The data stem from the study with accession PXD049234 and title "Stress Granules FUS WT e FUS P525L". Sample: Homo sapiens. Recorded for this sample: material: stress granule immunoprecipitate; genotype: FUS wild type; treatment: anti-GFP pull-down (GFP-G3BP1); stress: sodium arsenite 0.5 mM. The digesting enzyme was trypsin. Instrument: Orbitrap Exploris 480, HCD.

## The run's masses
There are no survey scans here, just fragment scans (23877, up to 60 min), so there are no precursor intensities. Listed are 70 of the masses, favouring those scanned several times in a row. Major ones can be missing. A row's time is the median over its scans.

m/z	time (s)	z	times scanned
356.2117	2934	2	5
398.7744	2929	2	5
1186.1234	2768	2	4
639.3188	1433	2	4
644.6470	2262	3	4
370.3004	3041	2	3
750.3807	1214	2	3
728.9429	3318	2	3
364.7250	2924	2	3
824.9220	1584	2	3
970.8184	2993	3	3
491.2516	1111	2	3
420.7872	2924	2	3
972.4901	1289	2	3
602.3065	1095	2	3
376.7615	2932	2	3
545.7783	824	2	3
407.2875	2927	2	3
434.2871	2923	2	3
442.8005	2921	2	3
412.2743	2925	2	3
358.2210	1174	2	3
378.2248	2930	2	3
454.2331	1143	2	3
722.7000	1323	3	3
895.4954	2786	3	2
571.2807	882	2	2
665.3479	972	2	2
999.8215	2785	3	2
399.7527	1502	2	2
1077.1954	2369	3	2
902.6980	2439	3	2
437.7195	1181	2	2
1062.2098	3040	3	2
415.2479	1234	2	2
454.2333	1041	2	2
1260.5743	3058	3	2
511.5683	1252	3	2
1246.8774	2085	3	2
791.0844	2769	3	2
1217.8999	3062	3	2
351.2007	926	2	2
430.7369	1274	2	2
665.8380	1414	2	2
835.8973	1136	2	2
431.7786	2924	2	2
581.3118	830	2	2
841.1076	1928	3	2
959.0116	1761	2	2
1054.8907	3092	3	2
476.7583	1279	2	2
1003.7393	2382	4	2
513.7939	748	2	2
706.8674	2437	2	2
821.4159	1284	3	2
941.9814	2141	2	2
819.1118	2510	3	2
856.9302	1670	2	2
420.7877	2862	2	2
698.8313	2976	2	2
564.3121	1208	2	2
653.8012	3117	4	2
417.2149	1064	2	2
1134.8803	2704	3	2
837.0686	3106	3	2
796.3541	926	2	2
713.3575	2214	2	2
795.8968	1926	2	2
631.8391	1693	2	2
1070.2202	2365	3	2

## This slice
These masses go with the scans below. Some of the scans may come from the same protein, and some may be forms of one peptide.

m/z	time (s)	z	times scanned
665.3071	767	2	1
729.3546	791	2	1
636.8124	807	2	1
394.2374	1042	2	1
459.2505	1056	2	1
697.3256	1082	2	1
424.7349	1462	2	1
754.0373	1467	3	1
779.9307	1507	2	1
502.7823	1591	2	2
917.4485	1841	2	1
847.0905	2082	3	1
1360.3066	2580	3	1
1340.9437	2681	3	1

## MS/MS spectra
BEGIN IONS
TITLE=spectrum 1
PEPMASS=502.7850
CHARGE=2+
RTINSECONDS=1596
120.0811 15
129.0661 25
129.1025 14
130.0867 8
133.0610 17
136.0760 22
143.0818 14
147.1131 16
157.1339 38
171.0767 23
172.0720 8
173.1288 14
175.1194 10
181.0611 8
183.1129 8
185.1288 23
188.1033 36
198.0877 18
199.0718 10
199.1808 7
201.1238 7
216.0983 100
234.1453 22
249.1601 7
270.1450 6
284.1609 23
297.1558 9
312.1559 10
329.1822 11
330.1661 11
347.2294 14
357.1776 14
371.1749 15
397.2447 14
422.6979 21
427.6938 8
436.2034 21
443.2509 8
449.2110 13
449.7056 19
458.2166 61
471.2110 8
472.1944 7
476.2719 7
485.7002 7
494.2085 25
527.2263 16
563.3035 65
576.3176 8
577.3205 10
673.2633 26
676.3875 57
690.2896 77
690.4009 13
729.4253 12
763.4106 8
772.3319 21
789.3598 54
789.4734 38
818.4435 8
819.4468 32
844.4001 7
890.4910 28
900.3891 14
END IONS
Top hit: TNIISELSK
Certainty: 0.99
Next best: -
Assignments: 216.0983 [b2], 563.3035 [y5], 676.3875 [y6], 789.4734 [y7], 188.1033 [a2], 234.1453 [y2], 198.0877 [b2-H2O], 147.1131 [y1], 347.2294 [y3], 129.1025 [y1-H2O], 329.1822 [b3], 330.1661 [ISE internal], 199.0718 [b2-NH3], 312.1559 [b3-NH3], 443.2509 [IISE internal], 130.0867 [y1-NH3], 476.2719 [y4]

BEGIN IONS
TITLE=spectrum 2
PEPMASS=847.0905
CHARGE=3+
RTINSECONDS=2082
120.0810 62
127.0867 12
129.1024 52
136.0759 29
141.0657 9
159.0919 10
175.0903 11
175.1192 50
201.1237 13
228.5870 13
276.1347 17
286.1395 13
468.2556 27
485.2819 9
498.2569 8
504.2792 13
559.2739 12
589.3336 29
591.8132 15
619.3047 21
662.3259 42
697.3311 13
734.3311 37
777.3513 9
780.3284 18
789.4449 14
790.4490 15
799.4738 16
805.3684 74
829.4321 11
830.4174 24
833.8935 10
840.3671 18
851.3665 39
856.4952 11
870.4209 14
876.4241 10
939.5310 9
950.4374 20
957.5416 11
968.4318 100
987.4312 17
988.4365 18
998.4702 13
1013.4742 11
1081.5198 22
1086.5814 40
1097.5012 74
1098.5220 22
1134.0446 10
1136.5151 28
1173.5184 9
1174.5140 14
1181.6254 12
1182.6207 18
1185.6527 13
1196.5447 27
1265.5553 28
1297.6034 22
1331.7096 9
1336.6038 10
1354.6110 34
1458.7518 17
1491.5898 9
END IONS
Top hit: KLEAFPLGTEVGTDIYADDETVR
Certainty: 0.99
Next best: -
Assignments: 968.4318 [y8], 805.3684 [y7], 120.0810 [Imm-F], 175.1192 [y1], 1086.5814 [b10], 734.3311 [y6], 1354.6110 [y12], 136.0759 [Imm-Y], 589.3336 [b5], 1196.5447 [y10], 1081.5198 [y9], 1297.6034 [y11], 619.3047 [y5], 1458.7518 [b14], 799.4738 [b7], 201.1237 [TV internal], 1185.6527 [b11], 504.2792 [y4], 286.1395 [EVG internal], 957.5416 [b9], 856.4952 [b8], 1336.6038 [y12-H2O], 939.5310 [b9-H2O], 498.2569 [PLGTE internal]

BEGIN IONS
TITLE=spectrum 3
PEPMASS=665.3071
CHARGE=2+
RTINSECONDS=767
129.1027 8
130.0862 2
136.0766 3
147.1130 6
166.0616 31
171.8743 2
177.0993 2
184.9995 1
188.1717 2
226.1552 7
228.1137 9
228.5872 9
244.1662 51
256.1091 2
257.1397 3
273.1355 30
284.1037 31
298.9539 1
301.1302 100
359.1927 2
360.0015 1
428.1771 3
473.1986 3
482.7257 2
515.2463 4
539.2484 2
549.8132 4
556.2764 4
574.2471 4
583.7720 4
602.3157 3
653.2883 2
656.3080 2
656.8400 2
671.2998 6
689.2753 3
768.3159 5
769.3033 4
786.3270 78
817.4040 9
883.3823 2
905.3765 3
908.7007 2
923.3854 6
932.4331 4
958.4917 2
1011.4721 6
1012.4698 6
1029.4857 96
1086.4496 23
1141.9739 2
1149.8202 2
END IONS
Top hit: YHPDTNKDDPK
Certainty: 0.99
Next best: -
Assignments: 301.1302 [b2], 1029.4857 [y9], 244.1662 [y2], 273.1355 [a2], 1086.4496 [b9], 817.4040 [y7], 129.1027 [y1-H2O], 226.1552 [y2-H2O], 147.1130 [y1], 1012.4698 [y9-H2O+i], 671.2998 [PDTNKD internal], 1011.4721 [y9-H2O], 583.7720 [y10(2+)], 515.2463 [y9(2+)], 932.4331 [y8], 556.2764 [PDTNK internal], 473.1986 [NKDD internal], 136.0766 [Imm-Y], 602.3157 [y5], 428.1771 [PDTN internal], 359.1927 [y3], 130.0862 [y1-NH3], 656.3080 [prec-H2O(2+)]

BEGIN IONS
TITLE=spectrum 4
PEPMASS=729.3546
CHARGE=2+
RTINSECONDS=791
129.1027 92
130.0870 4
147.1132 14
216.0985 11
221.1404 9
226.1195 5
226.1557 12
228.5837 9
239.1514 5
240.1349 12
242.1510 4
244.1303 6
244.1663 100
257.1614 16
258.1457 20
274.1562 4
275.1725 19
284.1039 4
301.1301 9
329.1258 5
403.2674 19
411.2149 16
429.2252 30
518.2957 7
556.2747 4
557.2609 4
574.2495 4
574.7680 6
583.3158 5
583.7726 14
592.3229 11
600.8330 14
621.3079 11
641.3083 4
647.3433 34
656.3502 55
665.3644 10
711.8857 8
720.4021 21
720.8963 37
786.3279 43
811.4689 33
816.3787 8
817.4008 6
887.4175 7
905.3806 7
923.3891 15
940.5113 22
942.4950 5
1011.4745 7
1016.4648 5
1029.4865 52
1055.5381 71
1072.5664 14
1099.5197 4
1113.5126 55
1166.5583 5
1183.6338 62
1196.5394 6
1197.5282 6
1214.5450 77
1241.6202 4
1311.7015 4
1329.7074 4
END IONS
Relative to scan 3, the neutral mass is about 128.10 Da heavier. The peaks in common include scan 3's y1, y2, y7, y9 and y10(2+). Moved by the same mass: scan 3's b2 to 429.2252 (b3 here), b9 to 1214.5450 (b10 here).
Top hit: KYHPDTNKDDPK
Certainty: 0.99
Next best: -
Assignments: 244.1663 [y2], 129.1027 [y1-H2O], 1214.5450 [b10], 1029.4865 [y9], 429.2252 [b3], 411.2149 [b3-H2O], 147.1132 [y1], 583.7726 [y10(2+)], 226.1557 [y2-H2O], 1011.4745 [y9-H2O], 1197.5282 [b10-NH3], 817.4008 [y7], 574.7680 [y10-H2O(2+)], 1196.5394 [b10-H2O], 1099.5197 [b9], 556.2747 [PDTNK internal], 641.3083 [b5], 130.0870 [y1-NH3], 274.1562 [b2-H2O]

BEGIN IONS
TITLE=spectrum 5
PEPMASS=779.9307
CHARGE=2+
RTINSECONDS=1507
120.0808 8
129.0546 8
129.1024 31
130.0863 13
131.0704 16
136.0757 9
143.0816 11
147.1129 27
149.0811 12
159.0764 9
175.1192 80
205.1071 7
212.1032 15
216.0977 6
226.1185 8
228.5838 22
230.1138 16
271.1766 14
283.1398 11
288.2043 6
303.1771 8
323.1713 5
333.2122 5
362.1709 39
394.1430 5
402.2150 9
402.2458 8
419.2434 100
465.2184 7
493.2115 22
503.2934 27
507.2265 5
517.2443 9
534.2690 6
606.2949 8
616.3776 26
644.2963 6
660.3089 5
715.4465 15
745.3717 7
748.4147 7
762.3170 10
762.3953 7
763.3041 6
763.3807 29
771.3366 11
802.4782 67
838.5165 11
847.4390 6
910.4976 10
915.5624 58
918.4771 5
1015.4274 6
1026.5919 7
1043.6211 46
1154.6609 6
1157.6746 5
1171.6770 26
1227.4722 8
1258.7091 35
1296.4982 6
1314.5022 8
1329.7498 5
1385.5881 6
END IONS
Top hit: AASASQQLSVITVQR
Certainty: 0.99
Next best: -
Assignments: 175.1192 [y1], 802.4782 [y7], 915.5624 [y8], 1043.6211 [y9], 1258.7091 [y11], 503.2934 [y4], 616.3776 [y5], 1171.6770 [y10], 230.1138 [b3], 212.1032 [b3-H2O], 715.4465 [y6], 143.0816 [b2], 283.1398 [b4-H2O], 159.0764 [AS internal], 402.2458 [y3], 303.1771 [y2], 1026.5919 [y9-NH3], 216.0977 [SQ internal], 644.2963 [b7], 1154.6609 [y10-NH3], 1329.7498 [y12]

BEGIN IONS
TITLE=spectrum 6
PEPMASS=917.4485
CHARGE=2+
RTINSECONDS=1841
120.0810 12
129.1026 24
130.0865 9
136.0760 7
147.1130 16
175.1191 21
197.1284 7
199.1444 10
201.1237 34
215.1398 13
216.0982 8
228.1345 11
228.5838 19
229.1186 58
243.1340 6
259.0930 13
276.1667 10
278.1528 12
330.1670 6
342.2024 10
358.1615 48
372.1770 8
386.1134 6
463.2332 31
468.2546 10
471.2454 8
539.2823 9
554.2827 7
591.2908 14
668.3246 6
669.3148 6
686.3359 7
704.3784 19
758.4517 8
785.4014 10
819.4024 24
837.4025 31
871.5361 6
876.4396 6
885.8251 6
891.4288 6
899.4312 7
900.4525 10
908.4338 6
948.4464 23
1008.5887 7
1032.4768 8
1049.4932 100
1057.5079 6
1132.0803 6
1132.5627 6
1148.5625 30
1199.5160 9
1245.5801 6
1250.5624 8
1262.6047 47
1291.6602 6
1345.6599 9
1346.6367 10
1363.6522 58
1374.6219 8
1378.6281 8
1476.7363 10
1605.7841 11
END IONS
Top hit: VEELTNVTEDLQGQMK
Certainty: 0.99
Next best: -
Assignments: 1049.4932 [y9], 1363.6522 [y12], 229.1186 [b2], 358.1615 [b3], 1262.6047 [y11], 201.1237 [a2], 463.2332 [y4], 1148.5625 [y10], 129.1026 [y1-H2O], 819.4024 [y7], 948.4464 [y8], 704.3784 [y6], 147.1130 [y1], 591.2908 [y5], 215.1398 [LT internal], 259.0930 [EE internal], 278.1528 [y2], 1605.7841 [y14], 1346.6367 [y12-NH3], 785.4014 [b7], 1476.7363 [y13], 130.0865 [y1-NH3], 372.1770 [EEL internal], 471.2454 [b4], 216.0982 [TN internal], 554.2827 [b5-H2O], 197.1284 [LT-H2O internal], 686.3359 [b6], 1245.5801 [y11-NH3], 243.1340 [EL internal], 330.1670 [a3], 669.3148 [b6-NH3], 668.3246 [b6-H2O]

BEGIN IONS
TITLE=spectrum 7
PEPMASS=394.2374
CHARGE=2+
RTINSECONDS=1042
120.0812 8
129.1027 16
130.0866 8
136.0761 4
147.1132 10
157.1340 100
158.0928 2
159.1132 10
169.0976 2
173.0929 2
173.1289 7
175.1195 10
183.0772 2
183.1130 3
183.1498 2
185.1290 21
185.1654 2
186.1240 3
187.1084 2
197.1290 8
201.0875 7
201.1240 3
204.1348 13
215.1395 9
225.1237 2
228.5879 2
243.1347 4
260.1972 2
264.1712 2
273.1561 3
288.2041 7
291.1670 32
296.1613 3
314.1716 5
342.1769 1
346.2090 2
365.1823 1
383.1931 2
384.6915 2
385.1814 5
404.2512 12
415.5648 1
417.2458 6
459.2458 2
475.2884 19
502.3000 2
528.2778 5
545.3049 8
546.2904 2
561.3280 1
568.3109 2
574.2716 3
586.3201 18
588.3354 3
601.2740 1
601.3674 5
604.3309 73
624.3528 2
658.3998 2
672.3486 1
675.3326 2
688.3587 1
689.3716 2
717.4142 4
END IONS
Top hit: KGQVDLK
Certainty: 0.20
Next best: SVVNQLK (0.05); none of these (0.75)
Another sequence also explains some of the peaks.
Assignments for the leading candidate: 129.1027 [y1-H2O], 147.1132 [y1], 130.0866 [y1-NH3], 528.2778 [b5], 186.1240 [b2], 260.1972 [y2], 169.0976 [b2-NH3]

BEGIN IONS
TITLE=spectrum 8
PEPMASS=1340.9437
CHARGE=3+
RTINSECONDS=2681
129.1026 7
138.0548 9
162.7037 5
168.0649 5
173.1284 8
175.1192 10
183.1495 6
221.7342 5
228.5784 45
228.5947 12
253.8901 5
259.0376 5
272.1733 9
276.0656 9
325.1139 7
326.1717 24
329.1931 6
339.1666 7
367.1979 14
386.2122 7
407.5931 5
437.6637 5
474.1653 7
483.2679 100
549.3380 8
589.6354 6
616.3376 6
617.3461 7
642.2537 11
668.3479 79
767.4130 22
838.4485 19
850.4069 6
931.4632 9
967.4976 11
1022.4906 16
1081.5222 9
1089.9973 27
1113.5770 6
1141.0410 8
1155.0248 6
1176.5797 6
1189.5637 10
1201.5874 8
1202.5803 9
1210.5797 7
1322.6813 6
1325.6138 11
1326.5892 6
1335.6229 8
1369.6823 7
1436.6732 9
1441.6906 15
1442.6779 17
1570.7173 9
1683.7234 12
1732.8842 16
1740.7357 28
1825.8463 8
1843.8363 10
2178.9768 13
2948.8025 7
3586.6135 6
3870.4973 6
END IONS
Top hit: DC(cam)PTPAPGLLSLSC(cam)MLEPLDLGGGDEDENEAVGQPGGPR
Certainty: 0.99
Next best: -
Assignments: 483.2679 [y5], 668.3479 [y7], 1740.7357 [y18], 1089.9973 [y22(2+)], 326.1717 [PLD internal], 767.4130 [y8], 838.4485 [y9], 1022.4906 [b10], 367.1979 [PTPA internal], 2178.9768 [y22], 1683.7234 [y17], 1325.6138 [y13], 642.2537 [b6], 967.4976 [y10], 175.1192 [y1], 272.1733 [y2], 1081.5222 [y11], 276.0656 [b2], 549.3380 [PAPGLL internal], 386.2122 [y4], 474.1653 [b4], 1210.5797 [y12], 329.1931 [y3]

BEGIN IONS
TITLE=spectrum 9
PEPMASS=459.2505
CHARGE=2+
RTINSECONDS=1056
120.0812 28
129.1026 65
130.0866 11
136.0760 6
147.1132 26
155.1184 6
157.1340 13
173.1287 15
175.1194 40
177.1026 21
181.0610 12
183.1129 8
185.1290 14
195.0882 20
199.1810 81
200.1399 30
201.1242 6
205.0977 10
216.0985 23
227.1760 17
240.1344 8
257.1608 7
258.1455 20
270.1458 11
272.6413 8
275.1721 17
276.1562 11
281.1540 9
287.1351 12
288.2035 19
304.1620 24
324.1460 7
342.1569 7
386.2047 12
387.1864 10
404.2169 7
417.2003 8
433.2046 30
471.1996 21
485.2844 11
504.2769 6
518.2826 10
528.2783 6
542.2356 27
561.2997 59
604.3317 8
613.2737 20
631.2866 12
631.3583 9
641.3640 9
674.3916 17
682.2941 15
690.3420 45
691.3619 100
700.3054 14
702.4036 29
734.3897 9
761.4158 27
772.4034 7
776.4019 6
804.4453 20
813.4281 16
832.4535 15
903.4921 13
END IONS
Top hit: SQALLEEK
Certainty: 0.90
Next best: -
Assignments: 129.1026 [y1-H2O], 702.4036 [y6], 147.1132 [y1], 216.0985 [b2], 258.1455 [y2-H2O], 813.4281 [y7-NH3], 287.1351 [b3], 130.0866 [y1-NH3], 276.1562 [y2], 518.2826 [y4], 387.1864 [y3-H2O]

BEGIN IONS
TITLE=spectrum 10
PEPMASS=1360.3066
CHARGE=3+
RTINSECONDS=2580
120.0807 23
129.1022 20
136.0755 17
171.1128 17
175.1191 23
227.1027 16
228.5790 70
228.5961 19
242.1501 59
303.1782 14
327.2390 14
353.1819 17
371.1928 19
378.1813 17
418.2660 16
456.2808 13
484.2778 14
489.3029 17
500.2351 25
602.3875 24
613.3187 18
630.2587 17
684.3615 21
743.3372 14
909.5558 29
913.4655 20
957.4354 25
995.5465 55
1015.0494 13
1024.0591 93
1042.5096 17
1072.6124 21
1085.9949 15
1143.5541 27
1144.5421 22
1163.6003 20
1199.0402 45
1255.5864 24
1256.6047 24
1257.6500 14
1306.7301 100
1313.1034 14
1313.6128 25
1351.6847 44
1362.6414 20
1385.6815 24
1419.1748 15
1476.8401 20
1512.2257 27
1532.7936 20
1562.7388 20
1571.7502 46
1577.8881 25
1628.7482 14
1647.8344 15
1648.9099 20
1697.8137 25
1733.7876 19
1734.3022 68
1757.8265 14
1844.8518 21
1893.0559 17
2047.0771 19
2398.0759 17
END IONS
Top hit: LGALEEPDMTGQLVDLPEYYSWGEELTETQHMIQR
Certainty: 0.98
Next best: -
Assignments: 1734.3022 [y29(2+)+i], 242.1501 [b3], 1571.7502 [y13], 1199.0402 [y19(2+)], 1143.5541 [y9], 1313.6128 [y21(2+)+i], 1385.6815 [y11], 1255.5864 [y20(2+)], 175.1191 [y1], 684.3615 [y5], 1844.8518 [y15], 913.4655 [y7], 1362.6414 [y22(2+)], 1733.7876 [y29(2+)], 371.1928 [GALE internal], 613.3187 [b6], 1042.5096 [y8], 630.2587 [PDMTGQ internal], 171.1128 [b2], 136.0755 [Imm-Y], 1419.1748 [y23(2+)], 1085.9949 [y17(2+)], 303.1782 [y2], 484.2778 [b5], 1313.1034 [y21(2+)], 1757.8265 [y14], 456.2808 [a5]

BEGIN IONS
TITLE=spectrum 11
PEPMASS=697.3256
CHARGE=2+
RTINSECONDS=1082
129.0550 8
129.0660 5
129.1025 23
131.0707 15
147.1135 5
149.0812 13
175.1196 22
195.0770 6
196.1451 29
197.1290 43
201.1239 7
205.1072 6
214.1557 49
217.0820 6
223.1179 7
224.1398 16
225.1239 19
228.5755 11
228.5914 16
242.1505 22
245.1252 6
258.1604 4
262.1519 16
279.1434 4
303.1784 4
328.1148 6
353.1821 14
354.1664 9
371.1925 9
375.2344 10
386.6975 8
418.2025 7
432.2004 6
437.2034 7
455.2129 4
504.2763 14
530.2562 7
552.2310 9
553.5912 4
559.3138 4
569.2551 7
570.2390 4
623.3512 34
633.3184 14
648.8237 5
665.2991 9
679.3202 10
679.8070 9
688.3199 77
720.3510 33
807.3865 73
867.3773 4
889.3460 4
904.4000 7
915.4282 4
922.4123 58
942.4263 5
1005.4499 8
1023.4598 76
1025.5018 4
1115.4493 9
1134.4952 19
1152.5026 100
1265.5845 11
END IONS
Top hit: QLETDSSEEISR
Certainty: 0.99
Next best: -
Assignments: 1152.5026 [y10], 688.3199 [prec-H2O(2+)], 1023.4598 [y9], 807.3865 [y7], 922.4123 [y8], 214.1557 [a2], 720.3510 [y6], 175.1196 [y1], 242.1505 [b2], 225.1239 [b2-NH3], 1134.4952 [y10-H2O], 262.1519 [y2], 224.1398 [b2-H2O], 353.1821 [b3-H2O], 633.3184 [y5], 504.2763 [y4], 1265.5845 [y11], 375.2344 [y3], 371.1925 [b3], 354.1664 [b3-NH3], 1005.4499 [y9-H2O], 201.1239 [IS internal], 569.2551 [b5-H2O], 904.4000 [y8-H2O], 217.0820 [TD internal], 245.1252 [y2-NH3], 455.2129 [b4-NH3], 570.2390 [b5-NH3]

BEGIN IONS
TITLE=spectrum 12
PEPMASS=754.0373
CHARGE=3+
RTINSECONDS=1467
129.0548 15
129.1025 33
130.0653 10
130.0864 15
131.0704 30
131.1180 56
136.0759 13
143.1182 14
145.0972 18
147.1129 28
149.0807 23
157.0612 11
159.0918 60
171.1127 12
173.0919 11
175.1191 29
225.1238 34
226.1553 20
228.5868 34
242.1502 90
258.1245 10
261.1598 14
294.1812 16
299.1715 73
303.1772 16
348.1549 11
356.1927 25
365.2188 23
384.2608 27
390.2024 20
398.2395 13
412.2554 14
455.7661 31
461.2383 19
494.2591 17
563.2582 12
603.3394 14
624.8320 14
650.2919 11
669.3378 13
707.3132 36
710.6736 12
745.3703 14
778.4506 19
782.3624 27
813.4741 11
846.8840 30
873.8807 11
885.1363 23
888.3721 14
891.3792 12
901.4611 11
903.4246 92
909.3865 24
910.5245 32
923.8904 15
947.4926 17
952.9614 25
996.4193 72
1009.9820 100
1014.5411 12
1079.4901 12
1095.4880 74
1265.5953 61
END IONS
Top hit: LQNVLESERENC(cam)GLVSEQR
Certainty: 0.90
Next best: -
Assignments: 1009.9820 [y17(2+)], 903.4246 [y15(2+)], 242.1502 [b2], 225.1238 [b2-NH3], 846.8840 [y14(2+)], 175.1191 [y1], 782.3624 [y13(2+)], 356.1927 [b3], 952.9614 [y16(2+)], 303.1772 [y2]

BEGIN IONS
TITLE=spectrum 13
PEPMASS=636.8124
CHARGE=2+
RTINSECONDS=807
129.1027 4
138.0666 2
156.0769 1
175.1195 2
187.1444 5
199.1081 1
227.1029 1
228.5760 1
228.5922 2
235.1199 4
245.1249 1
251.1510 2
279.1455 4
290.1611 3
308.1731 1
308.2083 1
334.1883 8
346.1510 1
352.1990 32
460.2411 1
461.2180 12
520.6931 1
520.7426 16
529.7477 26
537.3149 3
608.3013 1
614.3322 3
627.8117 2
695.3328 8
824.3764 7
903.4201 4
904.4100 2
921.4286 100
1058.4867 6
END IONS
Top hit: TIHPESSTSASR
Certainty: 0.99
Next best: -
Assignments: 921.4286 [y9], 352.1990 [b3], 529.7477 [y10(2+)], 520.7426 [y10-H2O(2+)], 461.2180 [y9(2+)], 695.3328 [y7], 334.1883 [b3-H2O], 824.3764 [y8], 1058.4867 [y10], 187.1444 [a2], 235.1199 [HP internal], 903.4201 [y9-H2O], 904.4100 [y9-NH3], 175.1195 [y1], 627.8117 [prec-H2O(2+)], 251.1510 [IH internal], 227.1029 [PE internal], 608.3013 [y6], 245.1249 [y2-NH3], 199.1081 [PE-CO internal]

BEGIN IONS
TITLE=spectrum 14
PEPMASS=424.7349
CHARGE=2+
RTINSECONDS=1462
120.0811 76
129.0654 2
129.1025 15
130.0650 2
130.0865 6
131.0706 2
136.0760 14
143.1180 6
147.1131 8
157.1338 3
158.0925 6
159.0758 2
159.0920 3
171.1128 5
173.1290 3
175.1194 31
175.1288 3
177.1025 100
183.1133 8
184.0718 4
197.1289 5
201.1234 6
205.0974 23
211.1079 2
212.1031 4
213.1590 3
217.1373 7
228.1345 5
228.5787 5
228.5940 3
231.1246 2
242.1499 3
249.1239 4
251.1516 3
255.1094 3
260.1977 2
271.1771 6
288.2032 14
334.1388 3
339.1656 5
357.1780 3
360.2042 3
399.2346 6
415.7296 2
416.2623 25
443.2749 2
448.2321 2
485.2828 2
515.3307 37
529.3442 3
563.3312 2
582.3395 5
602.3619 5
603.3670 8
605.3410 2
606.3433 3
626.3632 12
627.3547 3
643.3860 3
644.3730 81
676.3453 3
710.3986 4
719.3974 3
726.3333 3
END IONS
Top hit: GFEVQLR
Certainty: 0.99
Next best: -
Assignments: 177.1025 [a2], 644.3730 [y5], 120.0811 [Imm-F], 515.3307 [y4], 175.1194 [y1], 416.2623 [y3], 205.0974 [b2], 288.2032 [y2], 626.3632 [y5-H2O], 399.2346 [y3-NH3], 158.0925 [y1-NH3], 271.1771 [y2-NH3], 228.1345 [VQ internal], 339.1656 [EVQ-H2O internal], 357.1780 [EVQ internal], 334.1388 [b3], 242.1499 [QL internal], 415.7296 [prec-H2O(2+)]

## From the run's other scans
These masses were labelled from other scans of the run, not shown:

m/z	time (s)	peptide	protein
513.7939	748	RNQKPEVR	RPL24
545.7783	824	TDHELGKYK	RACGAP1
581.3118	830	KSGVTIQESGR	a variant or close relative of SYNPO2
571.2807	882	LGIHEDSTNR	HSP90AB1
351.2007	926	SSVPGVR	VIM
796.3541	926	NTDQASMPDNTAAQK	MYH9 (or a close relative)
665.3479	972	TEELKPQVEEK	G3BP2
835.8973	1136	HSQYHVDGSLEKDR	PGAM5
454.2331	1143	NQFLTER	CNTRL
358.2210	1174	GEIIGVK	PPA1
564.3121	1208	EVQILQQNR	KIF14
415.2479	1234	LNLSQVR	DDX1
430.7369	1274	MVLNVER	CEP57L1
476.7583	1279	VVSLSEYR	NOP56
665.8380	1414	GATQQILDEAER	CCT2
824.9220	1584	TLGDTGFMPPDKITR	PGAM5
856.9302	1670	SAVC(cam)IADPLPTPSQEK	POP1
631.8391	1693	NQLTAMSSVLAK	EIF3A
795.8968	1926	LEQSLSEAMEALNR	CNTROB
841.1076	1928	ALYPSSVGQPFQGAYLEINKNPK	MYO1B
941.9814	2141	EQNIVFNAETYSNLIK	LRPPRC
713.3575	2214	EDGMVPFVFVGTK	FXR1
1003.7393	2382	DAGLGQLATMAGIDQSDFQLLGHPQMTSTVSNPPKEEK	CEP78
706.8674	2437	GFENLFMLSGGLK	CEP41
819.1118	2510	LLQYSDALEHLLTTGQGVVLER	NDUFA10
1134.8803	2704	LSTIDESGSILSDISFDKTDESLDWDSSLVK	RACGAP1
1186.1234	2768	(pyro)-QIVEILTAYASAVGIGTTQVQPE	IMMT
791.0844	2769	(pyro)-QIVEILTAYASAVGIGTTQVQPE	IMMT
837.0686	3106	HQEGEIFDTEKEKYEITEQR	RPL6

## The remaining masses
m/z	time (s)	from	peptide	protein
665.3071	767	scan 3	YHPDTNKDDPK	DNAJA3
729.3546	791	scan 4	KYHPDTNKDDPK	DNAJA3
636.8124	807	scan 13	TIHPESSTSASR	POC5
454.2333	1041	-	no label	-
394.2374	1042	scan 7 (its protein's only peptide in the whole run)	KGQVDLK (only a guess)	MIEF1, if the peptide is right (rests on one peptide)
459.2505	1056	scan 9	SQALLEEK	SCLT1
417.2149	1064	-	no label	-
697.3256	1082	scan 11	QLETDSSEEISR	SCLT1
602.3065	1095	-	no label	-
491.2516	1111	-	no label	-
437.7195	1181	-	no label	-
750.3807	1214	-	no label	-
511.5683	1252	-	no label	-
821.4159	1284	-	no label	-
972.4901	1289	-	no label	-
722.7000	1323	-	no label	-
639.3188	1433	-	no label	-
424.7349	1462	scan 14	GFEVQLR	SCLT1
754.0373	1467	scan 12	LQNVLESERENC(cam)GLVSEQR	SCLT1
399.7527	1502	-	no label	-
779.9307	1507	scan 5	AASASQQLSVITVQR	SCLT1
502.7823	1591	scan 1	TNIISELSK	POC5
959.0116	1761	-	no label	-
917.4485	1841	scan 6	VEELTNVTEDLQGQMK	SCLT1
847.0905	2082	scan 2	KLEAFPLGTEVGTDIYADDETVR	SCLT1
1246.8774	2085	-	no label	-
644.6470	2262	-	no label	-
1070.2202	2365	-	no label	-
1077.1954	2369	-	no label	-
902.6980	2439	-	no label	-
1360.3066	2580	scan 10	LGALEEPDMTGQLVDLPEYYSWGEELTETQHMIQR	SKIC2
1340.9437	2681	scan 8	DC(cam)PTPAPGLLSLSC(cam)MLEPLDLGGGDEDENEAVGQPGGPR	SKIC2
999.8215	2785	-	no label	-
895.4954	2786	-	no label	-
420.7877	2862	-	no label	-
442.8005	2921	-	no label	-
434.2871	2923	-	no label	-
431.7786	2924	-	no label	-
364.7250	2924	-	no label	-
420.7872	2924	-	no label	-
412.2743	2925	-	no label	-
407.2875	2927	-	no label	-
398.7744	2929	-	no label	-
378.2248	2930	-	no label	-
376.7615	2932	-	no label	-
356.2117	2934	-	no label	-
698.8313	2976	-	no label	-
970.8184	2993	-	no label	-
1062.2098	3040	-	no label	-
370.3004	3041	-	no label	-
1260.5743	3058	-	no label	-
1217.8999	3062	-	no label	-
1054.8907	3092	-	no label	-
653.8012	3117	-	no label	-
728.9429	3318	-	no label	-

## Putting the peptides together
- Scans 1 and 13: 2 peptides of Centrosomal protein POC5 (POC5, Q8NA72). These scans cover residues 172-180 and 542-553 of its 575 residues.
- Scans 2, 5, 6, 9, 11, 12 and 14: 7 peptides of Sodium channel and clathrin linker 1 (SCLT1, Q96NL6). These scans cover residues 109-131, 242-257, 348-355, 476-487, 495-513, 558-564 and 662-676 of its 688 residues.
- Scans 3 and 4: 2 peptides of DnaJ homolog subfamily A member 3, mitochondrial (DNAJA3, Q96EY1). These scans cover residues 119-130 of its 480 residues.
- Scans 8 and 10: 2 peptides of Superkiller complex protein 2 (SKIC2, Q15477). These scans cover residues 200-238 and 793-827 of its 1246 residues.